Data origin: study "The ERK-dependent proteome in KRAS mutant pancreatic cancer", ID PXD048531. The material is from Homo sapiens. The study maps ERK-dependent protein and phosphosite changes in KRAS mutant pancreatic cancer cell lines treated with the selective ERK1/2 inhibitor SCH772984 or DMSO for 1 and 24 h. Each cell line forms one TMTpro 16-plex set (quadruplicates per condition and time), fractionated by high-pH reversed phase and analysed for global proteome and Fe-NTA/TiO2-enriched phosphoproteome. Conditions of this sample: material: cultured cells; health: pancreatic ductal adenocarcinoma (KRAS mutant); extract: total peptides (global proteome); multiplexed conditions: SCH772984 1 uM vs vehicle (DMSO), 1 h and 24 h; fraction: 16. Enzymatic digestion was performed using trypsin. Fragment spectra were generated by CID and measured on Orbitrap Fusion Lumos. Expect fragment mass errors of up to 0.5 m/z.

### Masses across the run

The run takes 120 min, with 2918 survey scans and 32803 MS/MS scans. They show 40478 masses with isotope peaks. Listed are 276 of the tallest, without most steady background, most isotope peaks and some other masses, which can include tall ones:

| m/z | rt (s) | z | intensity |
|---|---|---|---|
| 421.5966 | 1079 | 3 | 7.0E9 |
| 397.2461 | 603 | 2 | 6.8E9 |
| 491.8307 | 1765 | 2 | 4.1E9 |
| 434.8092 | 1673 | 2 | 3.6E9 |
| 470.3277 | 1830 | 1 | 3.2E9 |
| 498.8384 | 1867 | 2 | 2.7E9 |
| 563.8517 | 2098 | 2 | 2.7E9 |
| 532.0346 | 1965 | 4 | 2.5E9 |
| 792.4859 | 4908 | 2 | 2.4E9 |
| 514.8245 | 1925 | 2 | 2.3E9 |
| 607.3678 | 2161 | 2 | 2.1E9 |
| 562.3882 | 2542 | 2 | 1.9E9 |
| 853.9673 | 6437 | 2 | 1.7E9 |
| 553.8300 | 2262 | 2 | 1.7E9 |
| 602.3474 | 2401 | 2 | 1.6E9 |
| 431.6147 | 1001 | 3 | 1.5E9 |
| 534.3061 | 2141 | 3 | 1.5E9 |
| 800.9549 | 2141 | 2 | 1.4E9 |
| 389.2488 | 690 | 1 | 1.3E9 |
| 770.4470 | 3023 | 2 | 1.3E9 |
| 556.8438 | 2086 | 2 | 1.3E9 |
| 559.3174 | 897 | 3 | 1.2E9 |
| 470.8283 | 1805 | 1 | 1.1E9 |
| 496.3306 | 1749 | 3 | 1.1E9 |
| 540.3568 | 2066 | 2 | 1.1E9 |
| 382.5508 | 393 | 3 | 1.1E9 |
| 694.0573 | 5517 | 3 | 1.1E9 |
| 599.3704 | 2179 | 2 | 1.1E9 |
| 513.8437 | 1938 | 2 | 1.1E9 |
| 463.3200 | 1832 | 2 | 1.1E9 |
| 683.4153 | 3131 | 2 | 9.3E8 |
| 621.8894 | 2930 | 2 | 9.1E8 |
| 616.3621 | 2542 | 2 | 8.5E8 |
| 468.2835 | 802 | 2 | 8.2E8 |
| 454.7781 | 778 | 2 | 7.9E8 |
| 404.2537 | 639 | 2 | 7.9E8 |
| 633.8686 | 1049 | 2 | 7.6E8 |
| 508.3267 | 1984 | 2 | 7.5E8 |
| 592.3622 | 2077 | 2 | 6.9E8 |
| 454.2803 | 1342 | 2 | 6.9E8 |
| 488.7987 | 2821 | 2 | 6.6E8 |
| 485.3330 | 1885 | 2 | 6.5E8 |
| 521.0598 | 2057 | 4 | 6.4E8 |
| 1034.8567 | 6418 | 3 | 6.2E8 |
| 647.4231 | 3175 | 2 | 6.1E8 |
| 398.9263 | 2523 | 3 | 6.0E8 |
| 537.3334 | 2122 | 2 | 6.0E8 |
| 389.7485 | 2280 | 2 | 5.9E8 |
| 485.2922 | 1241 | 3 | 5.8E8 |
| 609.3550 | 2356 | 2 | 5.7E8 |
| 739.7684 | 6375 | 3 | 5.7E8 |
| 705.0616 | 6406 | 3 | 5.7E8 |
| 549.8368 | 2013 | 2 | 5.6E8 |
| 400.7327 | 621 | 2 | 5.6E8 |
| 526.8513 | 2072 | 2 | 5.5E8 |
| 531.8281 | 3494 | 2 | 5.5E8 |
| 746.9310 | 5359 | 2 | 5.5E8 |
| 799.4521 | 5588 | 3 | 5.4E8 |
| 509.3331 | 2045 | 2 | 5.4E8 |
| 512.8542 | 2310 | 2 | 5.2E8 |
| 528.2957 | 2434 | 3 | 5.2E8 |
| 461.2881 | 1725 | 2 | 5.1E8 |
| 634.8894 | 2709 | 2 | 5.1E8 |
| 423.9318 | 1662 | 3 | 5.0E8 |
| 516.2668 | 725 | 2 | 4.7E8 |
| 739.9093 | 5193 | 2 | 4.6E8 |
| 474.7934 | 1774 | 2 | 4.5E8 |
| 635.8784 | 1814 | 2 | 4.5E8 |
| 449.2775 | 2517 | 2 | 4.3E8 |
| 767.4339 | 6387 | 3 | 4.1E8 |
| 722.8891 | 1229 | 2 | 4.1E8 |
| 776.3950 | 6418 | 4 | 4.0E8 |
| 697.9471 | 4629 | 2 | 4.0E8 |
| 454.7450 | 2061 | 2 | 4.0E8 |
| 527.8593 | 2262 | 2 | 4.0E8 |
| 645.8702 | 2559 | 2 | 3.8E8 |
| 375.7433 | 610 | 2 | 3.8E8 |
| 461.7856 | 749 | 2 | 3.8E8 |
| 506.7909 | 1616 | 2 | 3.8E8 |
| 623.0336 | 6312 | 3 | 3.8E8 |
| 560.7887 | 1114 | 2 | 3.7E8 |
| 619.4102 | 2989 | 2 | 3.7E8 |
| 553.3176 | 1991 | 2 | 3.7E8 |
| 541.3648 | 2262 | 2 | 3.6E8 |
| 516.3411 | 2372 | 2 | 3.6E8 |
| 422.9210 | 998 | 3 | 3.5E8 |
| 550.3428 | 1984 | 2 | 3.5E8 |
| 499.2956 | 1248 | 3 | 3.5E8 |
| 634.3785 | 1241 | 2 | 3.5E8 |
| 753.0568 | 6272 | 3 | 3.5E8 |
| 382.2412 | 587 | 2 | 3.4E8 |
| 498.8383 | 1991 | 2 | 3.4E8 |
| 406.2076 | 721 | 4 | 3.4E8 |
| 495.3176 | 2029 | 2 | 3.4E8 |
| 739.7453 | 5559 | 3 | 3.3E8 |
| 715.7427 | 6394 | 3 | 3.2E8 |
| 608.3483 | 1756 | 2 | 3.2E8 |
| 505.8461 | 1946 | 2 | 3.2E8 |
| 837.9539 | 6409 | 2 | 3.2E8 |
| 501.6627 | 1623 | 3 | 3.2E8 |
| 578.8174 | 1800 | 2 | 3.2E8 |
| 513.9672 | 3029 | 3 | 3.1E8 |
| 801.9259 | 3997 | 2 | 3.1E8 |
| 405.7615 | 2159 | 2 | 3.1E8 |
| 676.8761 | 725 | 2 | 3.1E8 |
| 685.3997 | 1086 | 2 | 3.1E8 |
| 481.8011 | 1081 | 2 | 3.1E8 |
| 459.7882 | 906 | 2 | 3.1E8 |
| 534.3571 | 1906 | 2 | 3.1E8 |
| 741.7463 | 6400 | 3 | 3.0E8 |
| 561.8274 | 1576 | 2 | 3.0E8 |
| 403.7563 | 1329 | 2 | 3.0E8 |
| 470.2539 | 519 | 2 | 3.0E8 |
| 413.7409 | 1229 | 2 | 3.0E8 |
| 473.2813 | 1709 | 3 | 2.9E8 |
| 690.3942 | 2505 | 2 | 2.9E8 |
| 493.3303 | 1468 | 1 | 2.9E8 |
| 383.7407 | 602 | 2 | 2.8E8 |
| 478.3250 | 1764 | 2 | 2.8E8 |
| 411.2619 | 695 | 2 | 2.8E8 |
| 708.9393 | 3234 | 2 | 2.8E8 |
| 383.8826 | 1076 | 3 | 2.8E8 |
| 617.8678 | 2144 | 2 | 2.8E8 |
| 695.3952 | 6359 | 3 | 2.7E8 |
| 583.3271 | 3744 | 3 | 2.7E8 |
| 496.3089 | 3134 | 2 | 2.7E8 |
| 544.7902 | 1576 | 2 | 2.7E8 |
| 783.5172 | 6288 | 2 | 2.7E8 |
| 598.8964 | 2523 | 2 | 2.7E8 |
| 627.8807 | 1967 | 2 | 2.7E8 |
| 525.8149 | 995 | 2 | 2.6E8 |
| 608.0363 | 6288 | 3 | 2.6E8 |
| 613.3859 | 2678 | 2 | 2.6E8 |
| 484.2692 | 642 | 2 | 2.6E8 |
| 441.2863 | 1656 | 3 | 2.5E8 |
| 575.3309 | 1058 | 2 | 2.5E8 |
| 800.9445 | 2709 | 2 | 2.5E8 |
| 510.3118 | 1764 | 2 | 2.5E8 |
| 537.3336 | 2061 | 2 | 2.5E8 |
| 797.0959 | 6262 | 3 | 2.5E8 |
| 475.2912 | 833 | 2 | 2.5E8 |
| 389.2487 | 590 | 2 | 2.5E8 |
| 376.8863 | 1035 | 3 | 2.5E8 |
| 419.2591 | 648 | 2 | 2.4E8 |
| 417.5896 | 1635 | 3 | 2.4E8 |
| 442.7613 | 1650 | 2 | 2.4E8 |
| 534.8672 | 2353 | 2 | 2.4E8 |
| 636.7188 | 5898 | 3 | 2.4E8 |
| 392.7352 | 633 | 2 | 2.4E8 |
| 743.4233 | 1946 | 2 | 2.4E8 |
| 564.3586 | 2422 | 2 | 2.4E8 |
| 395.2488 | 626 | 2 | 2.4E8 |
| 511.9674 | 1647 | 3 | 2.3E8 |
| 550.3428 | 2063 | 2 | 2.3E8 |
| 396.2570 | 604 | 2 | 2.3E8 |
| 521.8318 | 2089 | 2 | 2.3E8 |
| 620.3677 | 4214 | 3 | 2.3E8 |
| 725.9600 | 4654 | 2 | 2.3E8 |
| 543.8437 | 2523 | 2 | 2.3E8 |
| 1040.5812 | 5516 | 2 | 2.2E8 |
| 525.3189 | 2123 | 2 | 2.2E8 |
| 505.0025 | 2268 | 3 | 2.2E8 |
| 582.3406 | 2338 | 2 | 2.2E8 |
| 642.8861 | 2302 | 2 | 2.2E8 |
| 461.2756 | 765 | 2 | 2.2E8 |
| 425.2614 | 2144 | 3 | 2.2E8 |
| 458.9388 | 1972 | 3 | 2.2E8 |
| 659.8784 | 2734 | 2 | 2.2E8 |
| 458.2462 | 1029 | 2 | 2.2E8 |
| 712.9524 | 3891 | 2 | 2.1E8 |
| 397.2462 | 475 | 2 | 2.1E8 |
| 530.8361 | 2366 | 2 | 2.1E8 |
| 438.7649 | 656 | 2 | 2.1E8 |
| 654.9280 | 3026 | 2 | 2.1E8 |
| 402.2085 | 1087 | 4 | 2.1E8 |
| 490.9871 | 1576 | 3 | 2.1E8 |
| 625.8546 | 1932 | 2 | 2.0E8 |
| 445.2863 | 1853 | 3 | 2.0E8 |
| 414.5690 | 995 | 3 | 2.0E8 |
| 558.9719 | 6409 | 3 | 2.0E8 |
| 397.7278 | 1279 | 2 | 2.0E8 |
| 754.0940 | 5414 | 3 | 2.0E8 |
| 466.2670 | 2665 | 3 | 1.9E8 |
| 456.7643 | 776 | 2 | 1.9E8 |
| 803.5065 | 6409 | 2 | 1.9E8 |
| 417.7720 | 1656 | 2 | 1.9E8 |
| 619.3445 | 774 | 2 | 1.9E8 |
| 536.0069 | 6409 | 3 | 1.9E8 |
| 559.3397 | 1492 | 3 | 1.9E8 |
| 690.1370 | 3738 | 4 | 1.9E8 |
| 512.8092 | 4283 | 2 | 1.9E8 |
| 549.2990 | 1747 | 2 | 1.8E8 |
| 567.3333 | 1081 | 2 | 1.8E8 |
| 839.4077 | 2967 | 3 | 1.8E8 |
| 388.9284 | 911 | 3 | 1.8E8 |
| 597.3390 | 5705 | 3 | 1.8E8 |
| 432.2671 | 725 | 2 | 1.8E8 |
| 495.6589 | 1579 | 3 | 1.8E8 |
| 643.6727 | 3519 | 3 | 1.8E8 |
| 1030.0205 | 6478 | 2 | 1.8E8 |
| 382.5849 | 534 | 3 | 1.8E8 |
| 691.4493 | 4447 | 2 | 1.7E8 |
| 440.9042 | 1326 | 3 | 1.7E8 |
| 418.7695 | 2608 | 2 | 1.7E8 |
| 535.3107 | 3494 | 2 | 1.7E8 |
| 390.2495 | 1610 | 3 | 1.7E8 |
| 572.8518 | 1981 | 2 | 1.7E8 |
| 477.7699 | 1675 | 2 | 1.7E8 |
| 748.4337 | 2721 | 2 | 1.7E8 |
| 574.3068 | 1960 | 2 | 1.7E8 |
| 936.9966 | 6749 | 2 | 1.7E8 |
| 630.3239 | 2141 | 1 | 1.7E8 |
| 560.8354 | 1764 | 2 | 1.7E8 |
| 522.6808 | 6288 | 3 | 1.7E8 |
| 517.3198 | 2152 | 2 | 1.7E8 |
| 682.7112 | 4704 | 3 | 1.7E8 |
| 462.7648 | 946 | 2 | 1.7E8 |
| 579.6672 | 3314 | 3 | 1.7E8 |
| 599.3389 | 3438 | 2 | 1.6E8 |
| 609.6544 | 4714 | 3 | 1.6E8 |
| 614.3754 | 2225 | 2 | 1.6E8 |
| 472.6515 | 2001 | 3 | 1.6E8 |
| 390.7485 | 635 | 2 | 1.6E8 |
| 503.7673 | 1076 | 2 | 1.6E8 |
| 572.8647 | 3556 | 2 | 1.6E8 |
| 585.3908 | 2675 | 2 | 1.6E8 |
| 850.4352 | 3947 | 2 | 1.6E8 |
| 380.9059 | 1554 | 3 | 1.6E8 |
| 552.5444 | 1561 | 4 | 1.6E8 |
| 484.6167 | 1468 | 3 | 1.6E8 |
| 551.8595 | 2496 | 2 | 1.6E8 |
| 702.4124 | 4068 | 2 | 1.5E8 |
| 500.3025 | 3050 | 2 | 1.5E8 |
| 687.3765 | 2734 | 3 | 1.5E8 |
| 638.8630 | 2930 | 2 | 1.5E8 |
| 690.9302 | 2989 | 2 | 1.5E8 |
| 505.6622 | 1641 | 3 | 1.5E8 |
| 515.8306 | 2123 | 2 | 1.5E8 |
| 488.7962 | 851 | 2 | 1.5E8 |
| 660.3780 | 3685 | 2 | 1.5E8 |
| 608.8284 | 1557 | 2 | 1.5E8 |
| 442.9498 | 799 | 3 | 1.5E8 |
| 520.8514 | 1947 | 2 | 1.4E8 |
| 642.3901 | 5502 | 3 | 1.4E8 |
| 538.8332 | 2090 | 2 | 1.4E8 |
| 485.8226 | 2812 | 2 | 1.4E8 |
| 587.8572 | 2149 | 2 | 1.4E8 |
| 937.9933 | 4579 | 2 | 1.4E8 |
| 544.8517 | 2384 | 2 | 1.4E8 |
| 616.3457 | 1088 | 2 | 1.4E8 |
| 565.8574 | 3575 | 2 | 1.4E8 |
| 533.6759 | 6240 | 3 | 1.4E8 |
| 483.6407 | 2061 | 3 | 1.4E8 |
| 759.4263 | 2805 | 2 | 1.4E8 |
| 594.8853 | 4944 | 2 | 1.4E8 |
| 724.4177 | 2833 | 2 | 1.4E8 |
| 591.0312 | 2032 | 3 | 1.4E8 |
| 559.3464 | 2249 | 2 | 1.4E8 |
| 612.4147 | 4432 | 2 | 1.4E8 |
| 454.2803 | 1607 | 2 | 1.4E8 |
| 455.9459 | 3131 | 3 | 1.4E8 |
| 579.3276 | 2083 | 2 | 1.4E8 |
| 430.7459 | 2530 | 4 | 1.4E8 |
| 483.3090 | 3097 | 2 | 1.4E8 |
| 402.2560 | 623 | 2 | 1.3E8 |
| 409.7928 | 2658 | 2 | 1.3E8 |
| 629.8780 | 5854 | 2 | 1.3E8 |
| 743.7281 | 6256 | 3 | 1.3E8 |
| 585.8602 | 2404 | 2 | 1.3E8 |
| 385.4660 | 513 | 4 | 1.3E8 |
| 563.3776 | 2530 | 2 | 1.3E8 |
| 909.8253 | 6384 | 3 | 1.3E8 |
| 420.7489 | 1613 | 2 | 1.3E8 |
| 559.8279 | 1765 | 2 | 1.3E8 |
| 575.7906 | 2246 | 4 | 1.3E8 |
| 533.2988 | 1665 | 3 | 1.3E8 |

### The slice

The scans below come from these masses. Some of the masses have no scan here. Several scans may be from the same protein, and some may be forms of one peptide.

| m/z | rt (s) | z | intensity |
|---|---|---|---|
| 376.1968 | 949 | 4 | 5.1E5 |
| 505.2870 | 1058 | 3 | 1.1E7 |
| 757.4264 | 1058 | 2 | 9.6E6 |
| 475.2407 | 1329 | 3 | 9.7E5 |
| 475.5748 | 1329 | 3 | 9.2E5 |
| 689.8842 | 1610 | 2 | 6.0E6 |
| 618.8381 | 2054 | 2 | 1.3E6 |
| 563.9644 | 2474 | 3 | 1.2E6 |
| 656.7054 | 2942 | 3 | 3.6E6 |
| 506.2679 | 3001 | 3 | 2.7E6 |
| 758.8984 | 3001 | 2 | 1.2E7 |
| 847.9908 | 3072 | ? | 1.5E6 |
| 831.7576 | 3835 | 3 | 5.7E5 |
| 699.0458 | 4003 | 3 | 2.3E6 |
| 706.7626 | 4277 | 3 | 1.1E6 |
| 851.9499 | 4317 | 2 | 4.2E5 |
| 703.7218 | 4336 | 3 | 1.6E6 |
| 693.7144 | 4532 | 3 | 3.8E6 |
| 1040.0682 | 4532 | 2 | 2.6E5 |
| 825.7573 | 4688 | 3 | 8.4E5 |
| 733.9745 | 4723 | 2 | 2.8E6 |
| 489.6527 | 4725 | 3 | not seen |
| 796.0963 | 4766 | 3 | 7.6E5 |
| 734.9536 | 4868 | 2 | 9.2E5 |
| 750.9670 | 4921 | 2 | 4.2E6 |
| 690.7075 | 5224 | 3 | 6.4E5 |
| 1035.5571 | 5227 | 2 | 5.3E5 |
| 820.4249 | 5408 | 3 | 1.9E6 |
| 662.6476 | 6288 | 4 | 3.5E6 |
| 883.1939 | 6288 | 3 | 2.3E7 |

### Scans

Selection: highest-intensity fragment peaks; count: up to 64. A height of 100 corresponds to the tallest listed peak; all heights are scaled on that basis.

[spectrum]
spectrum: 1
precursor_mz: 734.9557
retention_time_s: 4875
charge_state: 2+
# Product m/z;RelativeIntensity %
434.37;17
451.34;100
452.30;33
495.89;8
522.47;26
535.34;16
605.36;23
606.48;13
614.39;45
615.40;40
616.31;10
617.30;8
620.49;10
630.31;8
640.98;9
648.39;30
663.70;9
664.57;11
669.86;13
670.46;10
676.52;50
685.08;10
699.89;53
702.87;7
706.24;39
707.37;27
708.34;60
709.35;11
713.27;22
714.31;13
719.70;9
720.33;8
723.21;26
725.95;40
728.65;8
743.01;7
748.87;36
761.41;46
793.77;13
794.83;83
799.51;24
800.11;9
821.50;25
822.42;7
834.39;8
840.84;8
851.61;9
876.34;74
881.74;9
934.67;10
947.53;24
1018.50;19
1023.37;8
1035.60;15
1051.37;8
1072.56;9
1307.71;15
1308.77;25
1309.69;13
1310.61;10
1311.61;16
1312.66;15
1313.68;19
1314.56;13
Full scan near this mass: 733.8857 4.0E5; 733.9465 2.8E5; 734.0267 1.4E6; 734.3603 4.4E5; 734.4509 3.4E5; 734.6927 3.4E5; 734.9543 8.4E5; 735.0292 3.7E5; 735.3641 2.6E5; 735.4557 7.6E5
First choice: (+304.21)-ETILWAK(+304.21), 99%
Assignments: 434.37 b1 or y1-NH3 | 451.34 y1 | 452.30 y1 isotope | 522.47 y2 | 535.34 b2 | 620.49 a3 | 630.31 b3-H2O | 648.39 b3 | 708.34 y3 | 709.35 y3 isotope | 725.95 parent-H2O²⁺ | 761.41 b4 | 821.50 y4 | 822.42 y4 isotope | 934.67 y5 | 947.53 b5 | 1018.50 b6 | 1035.60 y6

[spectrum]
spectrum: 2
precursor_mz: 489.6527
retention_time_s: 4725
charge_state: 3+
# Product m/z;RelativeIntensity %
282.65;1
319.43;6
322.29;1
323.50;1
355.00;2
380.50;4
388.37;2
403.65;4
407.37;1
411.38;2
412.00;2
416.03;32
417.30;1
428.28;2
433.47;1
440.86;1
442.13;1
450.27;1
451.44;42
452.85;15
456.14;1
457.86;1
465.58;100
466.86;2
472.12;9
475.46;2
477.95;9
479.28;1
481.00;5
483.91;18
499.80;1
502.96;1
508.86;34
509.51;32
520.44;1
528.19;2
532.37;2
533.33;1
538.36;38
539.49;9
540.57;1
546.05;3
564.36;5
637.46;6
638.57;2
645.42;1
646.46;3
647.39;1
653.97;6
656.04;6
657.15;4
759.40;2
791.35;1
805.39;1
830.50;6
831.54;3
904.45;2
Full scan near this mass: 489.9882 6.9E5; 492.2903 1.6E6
First choice: (+304.21)-ELVLAVSK(+304.21), 99%
Assignments: 319.43 y3²⁺ | 380.50 b4²⁺ | 411.38 y5²⁺ | 416.03 b5²⁺ | 451.44 y1 | 465.58 b6²⁺ | 483.91 parent-H2O³⁺ | 508.86 b7²⁺ | 538.36 y2 | 539.49 y2 isotope | 637.46 y3 | 638.57 y3 isotope | 646.46 b3 | 647.39 b3 isotope | 759.40 b4 | 830.50 b5 | 831.54 b5 isotope

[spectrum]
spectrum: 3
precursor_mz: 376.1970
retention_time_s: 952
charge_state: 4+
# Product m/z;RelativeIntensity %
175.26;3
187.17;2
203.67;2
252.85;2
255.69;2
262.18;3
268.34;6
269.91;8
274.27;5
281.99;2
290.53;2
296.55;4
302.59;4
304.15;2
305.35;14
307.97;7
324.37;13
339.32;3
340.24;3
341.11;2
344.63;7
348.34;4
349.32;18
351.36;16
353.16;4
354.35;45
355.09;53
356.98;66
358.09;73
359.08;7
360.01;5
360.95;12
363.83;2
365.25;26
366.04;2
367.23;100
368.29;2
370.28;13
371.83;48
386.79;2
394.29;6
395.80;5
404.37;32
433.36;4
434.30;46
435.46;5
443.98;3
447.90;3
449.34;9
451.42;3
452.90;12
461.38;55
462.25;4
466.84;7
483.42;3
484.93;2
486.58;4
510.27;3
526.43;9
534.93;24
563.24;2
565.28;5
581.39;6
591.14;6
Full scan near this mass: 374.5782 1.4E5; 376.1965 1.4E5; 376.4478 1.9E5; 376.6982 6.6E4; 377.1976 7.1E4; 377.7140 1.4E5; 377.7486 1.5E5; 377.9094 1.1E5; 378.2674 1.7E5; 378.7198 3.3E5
First choice: (+304.21)-EFNC(+57.02)HHVVR, 99%
Assignments: 269.91 y6³⁺ | 274.27 y2 | 324.37 y5²⁺ | 356.98 y8³⁺ | 371.83 parent-H2O⁴⁺ | 404.37 y6²⁺ | 434.30 b1 | 435.46 b1 isotope | 461.38 y7²⁺ | 510.27 y4 | 534.93 y8²⁺ | 581.39 b2

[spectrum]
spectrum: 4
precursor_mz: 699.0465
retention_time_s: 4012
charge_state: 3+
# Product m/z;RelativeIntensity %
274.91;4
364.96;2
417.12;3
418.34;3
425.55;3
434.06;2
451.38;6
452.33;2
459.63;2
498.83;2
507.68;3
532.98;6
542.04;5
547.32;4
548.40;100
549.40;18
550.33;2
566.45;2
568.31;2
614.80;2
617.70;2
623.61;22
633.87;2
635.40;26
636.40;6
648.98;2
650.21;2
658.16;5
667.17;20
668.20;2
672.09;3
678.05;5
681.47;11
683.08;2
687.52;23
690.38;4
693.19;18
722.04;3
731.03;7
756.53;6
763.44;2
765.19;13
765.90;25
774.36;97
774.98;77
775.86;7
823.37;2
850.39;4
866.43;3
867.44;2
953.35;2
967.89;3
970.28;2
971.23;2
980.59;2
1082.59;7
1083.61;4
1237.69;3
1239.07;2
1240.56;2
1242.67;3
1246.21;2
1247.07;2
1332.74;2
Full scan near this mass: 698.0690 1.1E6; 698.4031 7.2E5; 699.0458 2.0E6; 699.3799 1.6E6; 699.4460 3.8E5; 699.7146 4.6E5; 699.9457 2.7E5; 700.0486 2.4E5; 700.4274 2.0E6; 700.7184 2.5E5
First choice: (+304.21)-LM(+15.99)LSTSEYSQSPK(+304.21), 99%
Assignments: 274.91 y2²⁺ | 418.34 b1 | 451.38 y1 | 452.33 y1 isotope | 532.98 b7-H2O²⁺ | 542.04 b7²⁺ | 547.32 b2-H2O | 548.40 y2 | 549.40 y2 isotope | 623.61 b8²⁺ | 635.40 y3 | 636.40 y3 isotope | 667.17 b9²⁺ | 693.19 parent-H2O³⁺ | 722.04 b10-H2O²⁺ | 731.03 b10²⁺ | 765.90 y11²⁺ | 774.36 b11²⁺ | 850.39 y5 | 866.43 b5 | 1082.59 b7 | 1083.61 b7 isotope | 1332.74 b9

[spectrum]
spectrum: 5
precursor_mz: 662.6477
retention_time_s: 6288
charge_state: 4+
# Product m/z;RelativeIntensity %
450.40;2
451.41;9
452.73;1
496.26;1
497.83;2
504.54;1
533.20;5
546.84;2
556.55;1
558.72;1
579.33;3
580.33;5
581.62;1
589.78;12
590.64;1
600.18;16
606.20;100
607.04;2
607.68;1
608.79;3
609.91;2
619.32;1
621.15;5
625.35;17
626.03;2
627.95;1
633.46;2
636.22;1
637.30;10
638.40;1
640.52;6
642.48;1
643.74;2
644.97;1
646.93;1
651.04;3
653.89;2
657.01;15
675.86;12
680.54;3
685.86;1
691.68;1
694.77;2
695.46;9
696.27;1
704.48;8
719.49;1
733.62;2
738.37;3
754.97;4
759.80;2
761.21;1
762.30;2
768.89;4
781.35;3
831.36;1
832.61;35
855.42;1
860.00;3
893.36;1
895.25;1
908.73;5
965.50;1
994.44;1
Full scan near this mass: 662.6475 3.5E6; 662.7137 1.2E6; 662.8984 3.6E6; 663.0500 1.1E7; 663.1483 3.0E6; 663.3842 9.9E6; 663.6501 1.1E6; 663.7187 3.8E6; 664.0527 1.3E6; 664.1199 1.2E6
First choice: (+304.21)-EGDIIPPLTGATPPLIGHLK(+304.21), 99%
Assignments: 451.41 y1 | 606.20 b3 or y15³⁺ | 695.46 y11-H2O²⁺ | 704.48 y11²⁺ | 754.97 y12²⁺ | 832.61 b5 or b14²⁺ | 860.00 y14²⁺ | 908.73 y15²⁺

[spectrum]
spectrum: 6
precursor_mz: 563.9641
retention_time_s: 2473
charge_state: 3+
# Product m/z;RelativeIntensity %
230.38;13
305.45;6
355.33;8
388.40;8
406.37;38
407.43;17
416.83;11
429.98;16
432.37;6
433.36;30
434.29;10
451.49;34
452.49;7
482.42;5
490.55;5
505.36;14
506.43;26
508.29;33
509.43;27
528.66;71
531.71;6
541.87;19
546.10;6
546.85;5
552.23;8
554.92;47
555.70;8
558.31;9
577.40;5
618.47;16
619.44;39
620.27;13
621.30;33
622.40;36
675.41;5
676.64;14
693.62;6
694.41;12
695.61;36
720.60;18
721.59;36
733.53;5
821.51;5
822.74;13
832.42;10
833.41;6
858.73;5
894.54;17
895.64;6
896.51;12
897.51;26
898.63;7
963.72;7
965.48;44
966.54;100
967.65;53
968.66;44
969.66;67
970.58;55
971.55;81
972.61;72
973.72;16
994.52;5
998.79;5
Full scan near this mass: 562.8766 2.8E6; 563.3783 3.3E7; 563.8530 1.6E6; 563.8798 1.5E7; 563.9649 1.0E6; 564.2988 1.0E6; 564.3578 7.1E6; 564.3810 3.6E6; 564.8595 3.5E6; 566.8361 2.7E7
First choice: (+304.21)-AQNDVM(+15.99)EMK(+304.21), 80%; (+304.21)-AQNDVMEM(+15.99)K(+304.21), 10%
The peaks do not settle the modification site.
Assignments (first sequence): 416.83 b5²⁺ | 429.98 y4²⁺ | 433.36 y1-H2O | 434.29 y1-H2O isotope | 451.49 y1 | 452.49 y1 isotope | 554.92 b7²⁺ | 558.31 parent-H2O³⁺ | 618.47 b3 | 694.41 y3-NH3 | 733.53 b4 | 832.42 b5 | 833.41 b5 isotope

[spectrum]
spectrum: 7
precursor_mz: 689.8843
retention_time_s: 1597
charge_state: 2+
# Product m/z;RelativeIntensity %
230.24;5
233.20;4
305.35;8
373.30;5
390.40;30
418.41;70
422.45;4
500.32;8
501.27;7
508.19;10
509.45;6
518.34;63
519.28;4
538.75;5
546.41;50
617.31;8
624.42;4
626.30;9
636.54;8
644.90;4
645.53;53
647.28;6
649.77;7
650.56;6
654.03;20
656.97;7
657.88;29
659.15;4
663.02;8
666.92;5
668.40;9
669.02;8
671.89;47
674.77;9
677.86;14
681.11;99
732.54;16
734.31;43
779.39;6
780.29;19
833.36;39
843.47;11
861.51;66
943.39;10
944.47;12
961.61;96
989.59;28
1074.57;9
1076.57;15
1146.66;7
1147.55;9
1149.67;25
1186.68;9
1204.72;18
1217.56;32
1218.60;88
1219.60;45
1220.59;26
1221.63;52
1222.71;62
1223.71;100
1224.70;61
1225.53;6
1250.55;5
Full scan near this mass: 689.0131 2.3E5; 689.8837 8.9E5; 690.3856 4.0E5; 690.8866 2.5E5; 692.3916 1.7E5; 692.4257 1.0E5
First choice: (+304.21)-LQVSEQSQR, 99%
Assignments: 373.30 y3-NH3 | 390.40 a1 or y3 | 418.41 b1 | 500.32 y4-H2O | 518.34 y4 | 519.28 y4 isotope | 546.41 b2 | 617.31 a3 | 645.53 b3 | 647.28 y5 | 681.11 parent-H2O²⁺ | 732.54 b4 | 734.31 y6 | 833.36 y7 | 843.47 b5-H2O | 861.51 b5 | 943.39 y8-H2O | 944.47 y8-NH3 | 961.61 y8 | 989.59 b6 | 1076.57 b7 | 1186.68 b8-H2O | 1204.72 b8

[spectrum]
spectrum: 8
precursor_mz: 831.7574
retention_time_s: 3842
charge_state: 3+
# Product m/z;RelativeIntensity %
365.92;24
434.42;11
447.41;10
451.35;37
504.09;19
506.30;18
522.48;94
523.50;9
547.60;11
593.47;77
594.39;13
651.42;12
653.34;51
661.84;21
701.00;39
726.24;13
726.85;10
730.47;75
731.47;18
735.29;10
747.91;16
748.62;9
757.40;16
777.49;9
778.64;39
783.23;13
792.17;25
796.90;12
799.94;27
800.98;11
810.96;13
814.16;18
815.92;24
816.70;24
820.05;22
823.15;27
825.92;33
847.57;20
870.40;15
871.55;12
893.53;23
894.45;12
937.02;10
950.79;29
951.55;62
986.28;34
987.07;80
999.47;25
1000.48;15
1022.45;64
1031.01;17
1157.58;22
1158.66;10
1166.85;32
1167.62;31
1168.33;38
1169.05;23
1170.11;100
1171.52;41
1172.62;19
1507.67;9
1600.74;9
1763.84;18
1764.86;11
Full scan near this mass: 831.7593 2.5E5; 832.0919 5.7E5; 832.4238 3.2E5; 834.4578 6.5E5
First choice: (+304.21)-EC(+57.02)YLEGDQTSLYHAAK(+304.21), 99%
Assignments: 365.92 y4²⁺ | 447.41 y5²⁺ | 451.35 y1 | 504.09 y6²⁺ | 522.48 y2 | 523.50 y2 isotope | 547.60 y7²⁺ | 593.47 y3 | 661.84 y9²⁺ | 701.00 b9²⁺ | 730.47 y4 | 731.47 y4 isotope | 747.91 y11²⁺ | 757.40 b3 | 825.92 parent-H2O³⁺ | 870.40 b4 | 893.53 y5 | 894.45 y5 isotope | 950.79 y14²⁺ or b13²⁺ | 986.28 b14²⁺ | 999.47 b5 | 1000.48 b5 isotope | 1022.45 b15²⁺ | 1171.52 b7 | 1172.62 b7 isotope | 1600.74 b11 | 1763.84 b12 | 1764.86 b12 isotope

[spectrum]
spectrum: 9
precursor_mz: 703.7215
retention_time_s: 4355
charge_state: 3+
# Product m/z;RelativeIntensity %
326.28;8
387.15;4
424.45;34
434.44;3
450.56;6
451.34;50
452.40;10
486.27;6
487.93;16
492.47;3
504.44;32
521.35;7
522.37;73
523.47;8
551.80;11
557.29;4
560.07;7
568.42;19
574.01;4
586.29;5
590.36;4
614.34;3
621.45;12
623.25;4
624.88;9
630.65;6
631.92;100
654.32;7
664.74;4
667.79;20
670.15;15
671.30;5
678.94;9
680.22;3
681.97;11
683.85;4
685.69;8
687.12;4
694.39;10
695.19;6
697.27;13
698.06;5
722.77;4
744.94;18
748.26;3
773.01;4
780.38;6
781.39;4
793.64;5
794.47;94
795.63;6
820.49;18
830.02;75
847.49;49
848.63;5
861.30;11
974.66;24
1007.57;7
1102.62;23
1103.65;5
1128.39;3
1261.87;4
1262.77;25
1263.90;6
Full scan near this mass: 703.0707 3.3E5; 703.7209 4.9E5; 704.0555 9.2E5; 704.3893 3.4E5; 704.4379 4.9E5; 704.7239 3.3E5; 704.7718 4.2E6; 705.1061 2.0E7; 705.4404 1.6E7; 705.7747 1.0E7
First choice: (+304.21)-EEAGGLLQC(+57.02)PEVAK(+304.21), 99%
Assignments: 424.45 y5²⁺ | 451.34 y1 | 452.40 y1 isotope | 487.93 b7²⁺ | 504.44 y6²⁺ or y2-H2O | 522.37 y2 | 523.47 y2 isotope | 551.80 b8²⁺ | 568.42 y7²⁺ | 621.45 y3 | 624.88 y8²⁺ | 631.92 b9²⁺ | 744.94 b11²⁺ | 748.26 b5 | 794.47 b12²⁺ | 830.02 b13²⁺ | 847.49 y5 | 848.63 y5 isotope | 974.66 b7 | 1007.57 y6 | 1102.62 b8 | 1103.65 b8 isotope | 1262.77 b9 | 1263.90 b9 isotope

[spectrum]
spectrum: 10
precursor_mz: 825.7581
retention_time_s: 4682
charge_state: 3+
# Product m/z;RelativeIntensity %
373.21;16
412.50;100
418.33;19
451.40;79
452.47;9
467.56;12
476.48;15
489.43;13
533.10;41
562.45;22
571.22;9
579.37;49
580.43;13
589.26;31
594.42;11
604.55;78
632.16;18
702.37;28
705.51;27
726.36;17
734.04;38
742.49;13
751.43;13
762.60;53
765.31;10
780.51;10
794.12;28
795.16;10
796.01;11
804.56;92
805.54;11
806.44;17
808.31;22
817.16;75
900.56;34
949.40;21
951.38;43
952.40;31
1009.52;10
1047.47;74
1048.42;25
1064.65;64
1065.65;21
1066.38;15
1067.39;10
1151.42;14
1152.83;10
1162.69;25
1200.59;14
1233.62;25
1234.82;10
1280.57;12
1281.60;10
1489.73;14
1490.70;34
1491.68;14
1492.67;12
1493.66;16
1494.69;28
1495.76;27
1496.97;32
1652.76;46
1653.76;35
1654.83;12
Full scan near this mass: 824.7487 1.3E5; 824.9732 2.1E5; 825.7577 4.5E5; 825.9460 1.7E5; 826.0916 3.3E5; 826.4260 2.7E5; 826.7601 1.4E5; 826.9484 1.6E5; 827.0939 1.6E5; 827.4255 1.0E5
First choice: (+304.21)-PM(+15.99)DTSVLSEEGGEPFQK(+304.21), 98%
Assignments: 412.50 y4²⁺ | 451.40 y1 | 452.47 y1 isotope | 579.37 y2 | 580.43 y2 isotope | 705.51 b10²⁺ | 726.36 y3 | 734.04 b11²⁺ | 762.60 b12²⁺ | 765.31 b4 | 806.44 y4-NH3 | 949.40 b15²⁺ | 951.38 b6 | 1009.52 y6 | 1064.65 b7 | 1065.65 b7 isotope | 1066.38 y7 | 1067.39 y7 isotope | 1151.42 b8 | 1280.57 b9 | 1281.60 b9 isotope | 1652.76 b13 | 1653.76 b13 isotope

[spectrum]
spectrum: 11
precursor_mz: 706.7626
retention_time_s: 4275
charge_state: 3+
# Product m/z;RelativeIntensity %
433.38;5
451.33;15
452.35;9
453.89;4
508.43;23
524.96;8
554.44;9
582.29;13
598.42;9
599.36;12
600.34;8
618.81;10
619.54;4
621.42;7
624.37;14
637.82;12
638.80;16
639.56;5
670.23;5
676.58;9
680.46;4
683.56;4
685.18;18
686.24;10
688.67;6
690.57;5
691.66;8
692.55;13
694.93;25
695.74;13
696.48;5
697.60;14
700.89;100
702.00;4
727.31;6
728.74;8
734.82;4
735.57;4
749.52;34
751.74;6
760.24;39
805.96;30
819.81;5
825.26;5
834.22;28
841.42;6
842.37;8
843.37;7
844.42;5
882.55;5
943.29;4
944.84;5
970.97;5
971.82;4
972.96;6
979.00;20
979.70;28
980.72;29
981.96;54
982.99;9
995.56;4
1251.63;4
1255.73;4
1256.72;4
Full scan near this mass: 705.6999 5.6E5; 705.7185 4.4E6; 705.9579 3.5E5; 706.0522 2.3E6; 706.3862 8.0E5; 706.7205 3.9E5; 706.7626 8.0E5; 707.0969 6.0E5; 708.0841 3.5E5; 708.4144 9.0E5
First choice: (+304.21)-K(+304.21)QIEEFNIGK(+304.21), 99%
Assignments: 451.33 y1 | 508.43 y2 | 554.44 b4²⁺ | 621.42 y3 | 691.66 y9²⁺ | 692.55 b6²⁺ | 700.89 parent-H2O³⁺ | 735.57 y4 | 749.52 b7²⁺ | 805.96 b8²⁺ | 882.55 y5

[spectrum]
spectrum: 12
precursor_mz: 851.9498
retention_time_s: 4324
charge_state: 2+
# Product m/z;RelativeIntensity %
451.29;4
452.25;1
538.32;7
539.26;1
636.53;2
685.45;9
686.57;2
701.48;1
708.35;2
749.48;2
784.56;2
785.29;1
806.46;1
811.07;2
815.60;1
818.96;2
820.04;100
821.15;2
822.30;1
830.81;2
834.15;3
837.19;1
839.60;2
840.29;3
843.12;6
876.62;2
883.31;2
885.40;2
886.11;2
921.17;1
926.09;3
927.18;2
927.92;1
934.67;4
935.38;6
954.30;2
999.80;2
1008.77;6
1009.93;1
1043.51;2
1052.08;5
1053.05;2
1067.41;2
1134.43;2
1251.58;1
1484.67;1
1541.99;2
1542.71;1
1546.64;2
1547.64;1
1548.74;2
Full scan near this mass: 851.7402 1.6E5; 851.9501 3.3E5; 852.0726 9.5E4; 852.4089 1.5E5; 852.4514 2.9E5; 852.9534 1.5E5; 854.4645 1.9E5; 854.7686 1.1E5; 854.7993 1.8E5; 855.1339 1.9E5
First choice: (+304.21)-M(+15.99)ALLASNSC(+57.02)FIR, 85%
Assignments: 820.04 b5 | 821.15 b5 isotope | 843.12 parent-H2O²⁺ | 954.30 y8

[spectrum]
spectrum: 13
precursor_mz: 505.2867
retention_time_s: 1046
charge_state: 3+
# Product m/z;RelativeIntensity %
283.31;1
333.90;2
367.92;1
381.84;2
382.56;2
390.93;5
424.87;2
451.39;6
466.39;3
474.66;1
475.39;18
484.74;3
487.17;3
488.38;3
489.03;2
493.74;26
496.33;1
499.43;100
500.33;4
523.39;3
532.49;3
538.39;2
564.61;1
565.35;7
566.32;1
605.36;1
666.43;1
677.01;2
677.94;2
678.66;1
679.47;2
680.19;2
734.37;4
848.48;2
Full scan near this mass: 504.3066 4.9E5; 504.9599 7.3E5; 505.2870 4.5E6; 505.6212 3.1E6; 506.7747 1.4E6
First choice: (+304.21)-TQAENTNK(+304.21), 99%
Assignments: 333.90 y3²⁺ | 390.93 y4²⁺ | 424.87 b5²⁺ | 451.39 y1 | 466.39 b6-H2O²⁺ | 475.39 b6²⁺ | 499.43 parent-H2O³⁺ | 523.39 b7-H2O²⁺ | 532.49 b7²⁺ | 565.35 y2 | 566.32 y2 isotope | 734.37 b4

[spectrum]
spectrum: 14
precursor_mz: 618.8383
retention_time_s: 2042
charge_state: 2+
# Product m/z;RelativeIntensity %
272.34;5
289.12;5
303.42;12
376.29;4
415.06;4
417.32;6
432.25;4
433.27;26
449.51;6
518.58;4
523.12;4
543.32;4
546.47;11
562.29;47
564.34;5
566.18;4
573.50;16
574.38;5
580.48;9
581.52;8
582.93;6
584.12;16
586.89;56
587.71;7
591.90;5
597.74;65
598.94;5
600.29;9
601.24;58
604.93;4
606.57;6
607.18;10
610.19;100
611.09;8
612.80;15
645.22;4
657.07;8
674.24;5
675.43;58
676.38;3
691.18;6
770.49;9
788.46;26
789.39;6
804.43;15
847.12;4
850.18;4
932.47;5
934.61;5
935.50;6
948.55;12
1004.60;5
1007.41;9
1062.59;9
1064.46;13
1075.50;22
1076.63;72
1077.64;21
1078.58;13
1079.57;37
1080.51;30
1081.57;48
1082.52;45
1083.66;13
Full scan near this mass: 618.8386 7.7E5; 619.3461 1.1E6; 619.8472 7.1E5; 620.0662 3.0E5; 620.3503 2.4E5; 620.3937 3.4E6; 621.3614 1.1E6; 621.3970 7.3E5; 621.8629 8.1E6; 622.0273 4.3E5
First choice: (+304.21)-QIEIC(+57.02)NR, 99%
Assignments: 289.12 y2 | 432.25 y3-NH3 | 433.27 b1 | 546.47 b2 | 562.29 y4 | 610.19 parent-H2O²⁺ | 674.24 y5-NH3 | 675.43 b3 | 676.38 b3 isotope | 770.49 b4-H2O | 788.46 b4 | 789.39 b4 isotope | 804.43 y6 | 948.55 b5 | 1062.59 b6

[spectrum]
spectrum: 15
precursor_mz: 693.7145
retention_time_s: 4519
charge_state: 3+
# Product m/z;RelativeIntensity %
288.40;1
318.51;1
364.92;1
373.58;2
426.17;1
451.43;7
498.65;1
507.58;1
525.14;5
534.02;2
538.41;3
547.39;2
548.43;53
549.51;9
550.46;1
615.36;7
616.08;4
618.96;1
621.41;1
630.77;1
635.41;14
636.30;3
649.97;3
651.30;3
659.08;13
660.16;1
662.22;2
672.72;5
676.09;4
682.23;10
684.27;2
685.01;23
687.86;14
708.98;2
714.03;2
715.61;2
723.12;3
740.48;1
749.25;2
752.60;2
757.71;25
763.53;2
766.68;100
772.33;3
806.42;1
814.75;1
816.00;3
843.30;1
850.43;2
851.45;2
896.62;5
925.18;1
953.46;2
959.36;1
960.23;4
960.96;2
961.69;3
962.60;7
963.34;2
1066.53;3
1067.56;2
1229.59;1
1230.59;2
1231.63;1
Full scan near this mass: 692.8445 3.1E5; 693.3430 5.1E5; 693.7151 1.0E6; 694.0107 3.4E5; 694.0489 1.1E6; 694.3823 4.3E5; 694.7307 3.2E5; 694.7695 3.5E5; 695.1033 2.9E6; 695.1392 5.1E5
Against scan 4, this peptide measures about 16.00 Da lighter. Recurring here: that scan's y1, y2 and y3. Moved by the same mass, divided by the ion's charge: that scan's b7 to 1066.53, b9²⁺ to 659.08, b10²⁺ to 723.12, b11²⁺ to 766.68.
First choice: (+304.21)-LMLSTSEYSQSPK(+304.21), 99%
Assignments: 451.43 y1 | 548.43 y2 | 635.41 y3 | 636.30 y3 isotope | 649.97 b9-H2O²⁺ | 659.08 b9²⁺ | 687.86 parent-H2O³⁺ | 723.12 b10²⁺ | 757.71 b11-H2O²⁺ or y11-NH3²⁺ | 766.68 b11²⁺ | 1066.53 b7 | 1067.56 b7 isotope

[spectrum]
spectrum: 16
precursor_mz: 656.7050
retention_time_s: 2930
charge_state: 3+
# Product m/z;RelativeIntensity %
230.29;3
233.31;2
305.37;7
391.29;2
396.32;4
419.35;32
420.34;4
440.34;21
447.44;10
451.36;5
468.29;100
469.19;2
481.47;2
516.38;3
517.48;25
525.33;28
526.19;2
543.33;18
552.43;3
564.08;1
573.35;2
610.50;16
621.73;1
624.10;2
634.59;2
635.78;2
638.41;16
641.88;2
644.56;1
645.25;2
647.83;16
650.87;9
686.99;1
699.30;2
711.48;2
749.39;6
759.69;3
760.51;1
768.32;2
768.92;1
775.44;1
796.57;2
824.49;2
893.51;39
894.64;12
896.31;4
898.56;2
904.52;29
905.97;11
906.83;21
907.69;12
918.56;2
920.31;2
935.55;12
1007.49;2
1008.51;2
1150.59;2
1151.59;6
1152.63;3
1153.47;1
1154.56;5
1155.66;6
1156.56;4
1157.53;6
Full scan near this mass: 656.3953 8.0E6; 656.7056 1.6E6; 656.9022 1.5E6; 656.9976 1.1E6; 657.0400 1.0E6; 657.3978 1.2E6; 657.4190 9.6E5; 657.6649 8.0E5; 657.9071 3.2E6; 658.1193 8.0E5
First choice: (+304.21)-NQSDADLEALRK(+304.21), 99%
Assignments: 391.29 a1 | 396.32 y4²⁺ | 419.35 b1 | 420.34 b1 isotope | 451.36 y1 | 468.29 b6²⁺ | 517.48 y6²⁺ or y11³⁺ | 610.50 y8²⁺ | 650.87 parent-H2O³⁺ | 711.48 y10²⁺ | 749.39 b4 | 759.69 b11²⁺ | 918.56 b6-NH3 | 935.55 b6

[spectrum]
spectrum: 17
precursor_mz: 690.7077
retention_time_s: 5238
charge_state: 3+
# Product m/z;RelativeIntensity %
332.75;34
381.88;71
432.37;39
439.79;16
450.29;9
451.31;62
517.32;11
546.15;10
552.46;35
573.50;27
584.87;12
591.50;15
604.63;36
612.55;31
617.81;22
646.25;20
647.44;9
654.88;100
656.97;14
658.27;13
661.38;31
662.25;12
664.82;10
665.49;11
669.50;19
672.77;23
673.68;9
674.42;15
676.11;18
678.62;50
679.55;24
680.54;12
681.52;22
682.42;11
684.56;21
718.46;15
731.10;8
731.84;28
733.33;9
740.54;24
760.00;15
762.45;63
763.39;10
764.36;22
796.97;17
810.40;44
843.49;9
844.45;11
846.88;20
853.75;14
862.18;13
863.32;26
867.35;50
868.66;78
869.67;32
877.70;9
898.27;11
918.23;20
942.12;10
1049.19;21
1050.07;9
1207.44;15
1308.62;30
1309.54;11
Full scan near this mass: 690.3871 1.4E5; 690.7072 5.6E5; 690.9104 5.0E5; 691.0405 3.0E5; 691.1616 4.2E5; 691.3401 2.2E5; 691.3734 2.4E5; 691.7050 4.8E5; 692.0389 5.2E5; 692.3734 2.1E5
First choice: EQYGLGPYEAVTPLTK(+304.21), 99%
Assignments: 381.88 y4²⁺ | 432.37 y5²⁺ | 451.31 y1 | 517.32 y7²⁺ | 552.46 y2 | 604.63 b11²⁺ | 654.88 b12²⁺ | 665.49 y3 | 740.54 y11²⁺ | 760.00 b14²⁺ | 762.45 y4 | 763.39 y4 isotope | 796.97 y12²⁺ | 810.40 b15²⁺ | 1308.62 b12 | 1309.54 b12 isotope

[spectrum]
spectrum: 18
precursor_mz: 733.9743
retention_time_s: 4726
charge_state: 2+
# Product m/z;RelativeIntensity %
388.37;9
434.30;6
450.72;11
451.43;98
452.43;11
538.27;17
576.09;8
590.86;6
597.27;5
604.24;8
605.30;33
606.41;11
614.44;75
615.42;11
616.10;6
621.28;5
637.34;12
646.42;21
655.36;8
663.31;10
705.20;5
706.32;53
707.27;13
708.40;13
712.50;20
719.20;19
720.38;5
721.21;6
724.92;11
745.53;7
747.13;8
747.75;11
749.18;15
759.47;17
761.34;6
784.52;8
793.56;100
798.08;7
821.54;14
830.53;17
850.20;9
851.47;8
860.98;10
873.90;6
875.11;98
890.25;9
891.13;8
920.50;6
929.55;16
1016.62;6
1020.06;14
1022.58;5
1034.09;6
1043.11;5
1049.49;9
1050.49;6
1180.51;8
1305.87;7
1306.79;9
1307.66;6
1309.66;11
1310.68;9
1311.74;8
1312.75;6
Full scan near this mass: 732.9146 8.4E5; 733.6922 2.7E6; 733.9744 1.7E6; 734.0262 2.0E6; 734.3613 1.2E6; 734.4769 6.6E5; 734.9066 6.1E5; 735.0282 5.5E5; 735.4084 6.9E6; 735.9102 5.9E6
The same neutral mass as scan 2, in a different charge state and at about the same time. The peaks in common include that scan's b3, b4, b5, y1, y2 and y3.
First choice: (+304.21)-ELVLAVSK(+304.21), 99%
Assignments: 451.43 y1 | 452.43 y1 isotope | 538.27 y2 | 637.34 y3 | 646.42 b3 | 708.40 y4 | 724.92 parent-H2O²⁺ | 759.47 b4 | 821.54 y5 | 830.53 b5 | 920.50 y6 | 929.55 b6

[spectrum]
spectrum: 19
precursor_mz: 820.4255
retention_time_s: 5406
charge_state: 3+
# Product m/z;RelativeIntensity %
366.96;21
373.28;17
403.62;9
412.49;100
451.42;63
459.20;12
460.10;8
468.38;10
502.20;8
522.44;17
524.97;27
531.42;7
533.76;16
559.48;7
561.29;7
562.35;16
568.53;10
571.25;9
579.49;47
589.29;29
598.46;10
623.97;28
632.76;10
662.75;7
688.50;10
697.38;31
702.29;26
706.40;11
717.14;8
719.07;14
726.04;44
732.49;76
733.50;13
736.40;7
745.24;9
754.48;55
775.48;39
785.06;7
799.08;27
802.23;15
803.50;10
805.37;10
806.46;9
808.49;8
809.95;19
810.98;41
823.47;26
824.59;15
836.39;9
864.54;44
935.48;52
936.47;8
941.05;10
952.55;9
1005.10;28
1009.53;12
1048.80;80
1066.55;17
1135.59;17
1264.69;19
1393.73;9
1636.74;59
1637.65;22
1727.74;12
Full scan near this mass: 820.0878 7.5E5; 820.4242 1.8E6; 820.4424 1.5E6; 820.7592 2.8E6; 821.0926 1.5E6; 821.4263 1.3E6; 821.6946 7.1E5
Compared with scan 10, this peptide measures about 16.00 Da lighter. The peaks in common include scan 10's y1, y2, y4²⁺, y6 and y7. Moved by the same mass, divided by the ion's charge: scan 10's b6 to 935.48, b7 to 1048.80, b8 to 1135.59, b9 to 1264.69, b10²⁺ to 697.38.
First choice: (+304.21)-PMDTSVLSEEGGEPFQK(+304.21), 99%
Assignments: 412.49 y4²⁺ | 451.42 y1 | 524.97 b7²⁺ or y7-H2O²⁺ | 559.48 b8-H2O²⁺ | 561.29 y2-H2O | 562.35 y2-NH3 | 568.53 b8²⁺ | 579.49 y2 | 589.29 y8-H2O²⁺ | 598.46 y8²⁺ | 623.97 b9-H2O²⁺ | 632.76 b9²⁺ | 662.75 y9²⁺ | 688.50 b10-H2O²⁺ | 697.38 b10²⁺ | 706.40 y10²⁺ | 717.14 b11-H2O²⁺ | 726.04 b11²⁺ | 754.48 b12²⁺ | 803.50 y12-H2O²⁺ | 808.49 a5 | 809.95 b13-H2O²⁺ | 823.47 y4 | 824.59 y4 isotope | 836.39 b5 | 935.48 b6 | 936.47 b6 isotope | 941.05 b15²⁺ | 952.55 y5 | 1005.10 b16²⁺ | 1009.53 y6 | 1048.80 b7 | 1066.55 y7 | 1135.59 b8 | 1264.69 b9 | 1393.73 b10 | 1636.74 b13 | 1637.65 b13 isotope

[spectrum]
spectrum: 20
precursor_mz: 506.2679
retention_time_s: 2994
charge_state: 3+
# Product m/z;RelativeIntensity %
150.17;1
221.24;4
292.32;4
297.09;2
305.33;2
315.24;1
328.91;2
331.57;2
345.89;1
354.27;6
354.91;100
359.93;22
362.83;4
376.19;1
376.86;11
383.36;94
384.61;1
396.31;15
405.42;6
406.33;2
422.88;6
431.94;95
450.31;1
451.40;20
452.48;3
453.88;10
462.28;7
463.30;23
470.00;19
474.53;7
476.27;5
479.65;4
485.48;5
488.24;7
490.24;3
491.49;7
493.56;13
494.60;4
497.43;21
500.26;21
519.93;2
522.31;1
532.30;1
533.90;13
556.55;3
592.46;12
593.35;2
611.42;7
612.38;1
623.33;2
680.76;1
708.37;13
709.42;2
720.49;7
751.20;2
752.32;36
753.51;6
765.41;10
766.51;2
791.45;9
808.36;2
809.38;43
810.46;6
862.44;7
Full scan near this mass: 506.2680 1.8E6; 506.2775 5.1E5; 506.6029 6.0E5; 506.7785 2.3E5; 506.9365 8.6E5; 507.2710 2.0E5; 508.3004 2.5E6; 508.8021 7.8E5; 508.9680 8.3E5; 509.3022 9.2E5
First choice: (+304.21)-TWC(+57.02)GPC(+57.02)K(+304.21), 99%
Assignments: 354.91 y3²⁺ | 376.86 b3²⁺ | 383.36 y4²⁺ | 396.31 b4-H2O²⁺ | 405.42 b4²⁺ | 451.40 y1 | 452.48 y1 isotope | 453.88 b5²⁺ | 463.30 y5²⁺ | 500.26 parent-H2O³⁺ | 533.90 b6²⁺ | 592.46 b2 | 611.42 y2 | 612.38 y2 isotope | 708.37 y3 | 709.42 y3 isotope | 752.32 b3 | 753.51 b3 isotope | 765.41 y4 | 766.51 y4 isotope | 791.45 b4-H2O | 809.38 b4 | 810.46 b4 isotope

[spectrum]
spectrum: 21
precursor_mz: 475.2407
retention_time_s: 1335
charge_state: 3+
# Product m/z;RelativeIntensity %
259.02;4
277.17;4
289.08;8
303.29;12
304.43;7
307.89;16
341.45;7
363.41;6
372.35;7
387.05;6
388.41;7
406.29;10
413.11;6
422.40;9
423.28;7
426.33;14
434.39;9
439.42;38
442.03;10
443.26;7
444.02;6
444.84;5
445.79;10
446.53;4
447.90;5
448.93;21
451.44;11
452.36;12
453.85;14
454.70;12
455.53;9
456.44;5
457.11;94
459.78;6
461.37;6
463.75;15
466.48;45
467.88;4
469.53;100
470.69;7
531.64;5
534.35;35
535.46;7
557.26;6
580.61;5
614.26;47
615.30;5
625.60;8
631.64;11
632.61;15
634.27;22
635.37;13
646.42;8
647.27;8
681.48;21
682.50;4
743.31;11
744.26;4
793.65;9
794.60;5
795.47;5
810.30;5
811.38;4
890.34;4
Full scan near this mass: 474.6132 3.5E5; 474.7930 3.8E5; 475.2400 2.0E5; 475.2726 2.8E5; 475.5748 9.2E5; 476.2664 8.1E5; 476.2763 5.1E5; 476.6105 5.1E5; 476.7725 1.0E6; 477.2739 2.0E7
First choice: (+304.21)-TQFEGMNHR, 99%
Assignments: 307.89 y5²⁺ | 372.35 y6²⁺ | 406.29 b1 | 426.33 y3 | 434.39 b5²⁺ | 445.79 y7²⁺ | 469.53 parent-H2O³⁺ | 534.35 b2 | 535.46 b2 isotope | 557.26 y4 | 614.26 y5 | 615.30 y5 isotope | 625.60 b8²⁺ | 681.48 b3 | 682.50 b3 isotope | 743.31 y6 | 744.26 y6 isotope | 890.34 y7

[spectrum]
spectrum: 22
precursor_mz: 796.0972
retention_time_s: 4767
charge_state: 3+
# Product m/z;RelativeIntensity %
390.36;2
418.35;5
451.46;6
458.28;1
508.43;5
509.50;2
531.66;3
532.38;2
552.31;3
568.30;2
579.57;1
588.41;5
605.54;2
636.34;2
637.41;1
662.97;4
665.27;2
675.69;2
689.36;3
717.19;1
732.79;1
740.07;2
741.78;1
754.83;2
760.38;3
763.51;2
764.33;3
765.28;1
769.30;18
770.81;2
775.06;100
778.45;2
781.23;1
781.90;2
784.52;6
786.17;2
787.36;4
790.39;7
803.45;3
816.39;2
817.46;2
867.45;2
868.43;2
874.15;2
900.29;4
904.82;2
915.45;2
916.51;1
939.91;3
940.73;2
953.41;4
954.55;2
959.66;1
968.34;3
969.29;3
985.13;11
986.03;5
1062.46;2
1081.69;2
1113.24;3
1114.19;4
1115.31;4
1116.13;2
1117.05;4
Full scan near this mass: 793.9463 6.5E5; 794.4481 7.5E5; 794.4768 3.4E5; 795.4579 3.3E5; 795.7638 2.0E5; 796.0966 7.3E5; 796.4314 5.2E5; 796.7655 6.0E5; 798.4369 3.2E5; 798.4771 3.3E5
First choice: (+304.21)-LPTAEVM(+15.99)FC(+57.02)TLNTHK(+304.21), 99%
Assignments: 418.35 b1 | 451.46 y1 | 662.97 y8²⁺ | 689.36 y3 | 803.45 y4 | 816.39 b5 | 915.45 b6 | 985.13 y14²⁺

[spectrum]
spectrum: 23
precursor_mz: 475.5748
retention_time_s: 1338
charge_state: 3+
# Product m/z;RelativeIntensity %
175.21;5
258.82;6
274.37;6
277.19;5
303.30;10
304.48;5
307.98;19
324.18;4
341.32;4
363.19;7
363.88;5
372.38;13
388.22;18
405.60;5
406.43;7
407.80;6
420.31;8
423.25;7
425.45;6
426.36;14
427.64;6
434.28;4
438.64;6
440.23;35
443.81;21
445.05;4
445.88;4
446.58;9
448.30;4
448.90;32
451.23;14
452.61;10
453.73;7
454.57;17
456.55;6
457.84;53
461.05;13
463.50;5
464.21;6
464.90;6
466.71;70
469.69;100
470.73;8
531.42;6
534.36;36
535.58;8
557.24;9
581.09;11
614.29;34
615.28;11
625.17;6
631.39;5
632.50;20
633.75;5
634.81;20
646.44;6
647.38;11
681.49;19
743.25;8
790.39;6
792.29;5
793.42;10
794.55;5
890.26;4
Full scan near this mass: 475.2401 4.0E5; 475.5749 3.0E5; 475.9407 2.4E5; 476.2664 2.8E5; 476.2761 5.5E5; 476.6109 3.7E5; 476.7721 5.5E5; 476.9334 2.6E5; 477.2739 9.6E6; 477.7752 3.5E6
First choice: (+304.21)-TQFEGMNHR as its M+1 isotope, 99%
Assignments: 175.21 y1 | 307.98 y5²⁺ | 372.38 y6²⁺ | 406.43 b1 | 426.36 y3 | 434.28 b5²⁺ | 469.69 parent-H2O³⁺ | 534.36 b2 | 557.24 y4 | 614.29 y5 | 615.28 y5 isotope | 681.49 b3 | 743.25 y6

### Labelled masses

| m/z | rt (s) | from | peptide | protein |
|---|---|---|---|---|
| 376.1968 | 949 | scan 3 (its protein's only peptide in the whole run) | (+304.21)-EFNC(+57.02)HHVVR | IGF1R (rests on one peptide) |
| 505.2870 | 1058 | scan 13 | (+304.21)-TQAENTNK(+304.21) | BCAP29 |
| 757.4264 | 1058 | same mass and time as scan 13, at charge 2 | (+304.21)-TQAENTNK(+304.21) | BCAP29 |
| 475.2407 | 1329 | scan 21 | (+304.21)-TQFEGMNHR | SYNE2 |
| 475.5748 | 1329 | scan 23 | (+304.21)-TQFEGMNHR as its M+1 isotope | SYNE2 |
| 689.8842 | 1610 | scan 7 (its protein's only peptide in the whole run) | (+304.21)-LQVSEQSQR | MOSPD1 (rests on one peptide) |
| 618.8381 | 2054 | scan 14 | (+304.21)-QIEIC(+57.02)NR | SYNE2 |
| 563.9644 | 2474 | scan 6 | (+304.21)-AQNDVM(+15.99)EMK(+304.21) (site uncertain) | BCAP29 |
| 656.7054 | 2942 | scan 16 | (+304.21)-NQSDADLEALRK(+304.21) | TP53BP2 |
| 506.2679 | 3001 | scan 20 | (+304.21)-TWC(+57.02)GPC(+57.02)K(+304.21) | TXN |
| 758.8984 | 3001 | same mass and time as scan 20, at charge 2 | (+304.21)-TWC(+57.02)GPC(+57.02)K(+304.21) | TXN |
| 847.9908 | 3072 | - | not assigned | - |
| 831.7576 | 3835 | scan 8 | (+304.21)-EC(+57.02)YLEGDQTSLYHAAK(+304.21) | VPS33A |
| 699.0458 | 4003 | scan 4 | (+304.21)-LM(+15.99)LSTSEYSQSPK(+304.21) | TP53BP1 |
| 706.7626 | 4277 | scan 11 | (+304.21)-K(+304.21)QIEEFNIGK(+304.21) | MRPS9 |
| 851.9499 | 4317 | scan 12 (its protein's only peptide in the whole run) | (+304.21)-M(+15.99)ALLASNSC(+57.02)FIR | FRG1 (rests on one peptide) |
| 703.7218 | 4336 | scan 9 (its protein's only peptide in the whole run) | (+304.21)-EEAGGLLQC(+57.02)PEVAK(+304.21) | RAI1 (rests on one peptide) |
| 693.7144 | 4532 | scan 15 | (+304.21)-LMLSTSEYSQSPK(+304.21) | TP53BP1 |
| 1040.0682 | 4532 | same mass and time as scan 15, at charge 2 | (+304.21)-LMLSTSEYSQSPK(+304.21) | TP53BP1 |
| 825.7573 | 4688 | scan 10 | (+304.21)-PM(+15.99)DTSVLSEEGGEPFQK(+304.21) | TP53BP1 |
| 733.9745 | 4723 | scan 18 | (+304.21)-ELVLAVSK(+304.21) | TP53BP2 |
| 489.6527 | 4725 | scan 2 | (+304.21)-ELVLAVSK(+304.21) | TP53BP2 |
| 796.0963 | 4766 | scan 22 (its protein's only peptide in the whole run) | (+304.21)-LPTAEVM(+15.99)FC(+57.02)TLNTHK(+304.21) | GIPC1 (rests on one peptide) |
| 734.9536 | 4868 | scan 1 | (+304.21)-ETILWAK(+304.21) | SYNE2 |
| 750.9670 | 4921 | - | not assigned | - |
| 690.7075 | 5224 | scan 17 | EQYGLGPYEAVTPLTK(+304.21) | TP53BP1 |
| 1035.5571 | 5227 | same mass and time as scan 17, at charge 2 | EQYGLGPYEAVTPLTK(+304.21) | TP53BP1 |
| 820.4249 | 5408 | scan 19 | (+304.21)-PMDTSVLSEEGGEPFQK(+304.21) | TP53BP1 |
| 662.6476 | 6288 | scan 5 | (+304.21)-EGDIIPPLTGATPPLIGHLK(+304.21) | TP53BP1 |
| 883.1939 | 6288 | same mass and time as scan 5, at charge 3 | (+304.21)-EGDIIPPLTGATPPLIGHLK(+304.21) | TP53BP1 |

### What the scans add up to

- Scans 1, 14, 21 and 23: 3 peptides of Nesprin-2 (SYNE2, Q8WXH0). These scans cover residues 1271-1277, 1306-1314 and 2738-2744 of its 6885 residues.
- Scans 2, 16 and 18: 2 peptides of Apoptosis-stimulating of p53 protein 2 (TP53BP2, Q13625). These scans cover residues 227-234 and 712-723 of its 1128 residues.
- Scans 4, 5, 10, 15, 17 and 19: 4 peptides of TP53-binding protein 1 (TP53BP1, Q12888). These scans cover residues 391-407, 515-527, 911-930 and 1598-1613 of its 1972 residues.
- Scans 6 and 13: 2 peptides of B-cell receptor-associated protein 29 (BCAP29, Q9UHQ4). These scans cover residues 139-146 and 201-209 of its 241 residues.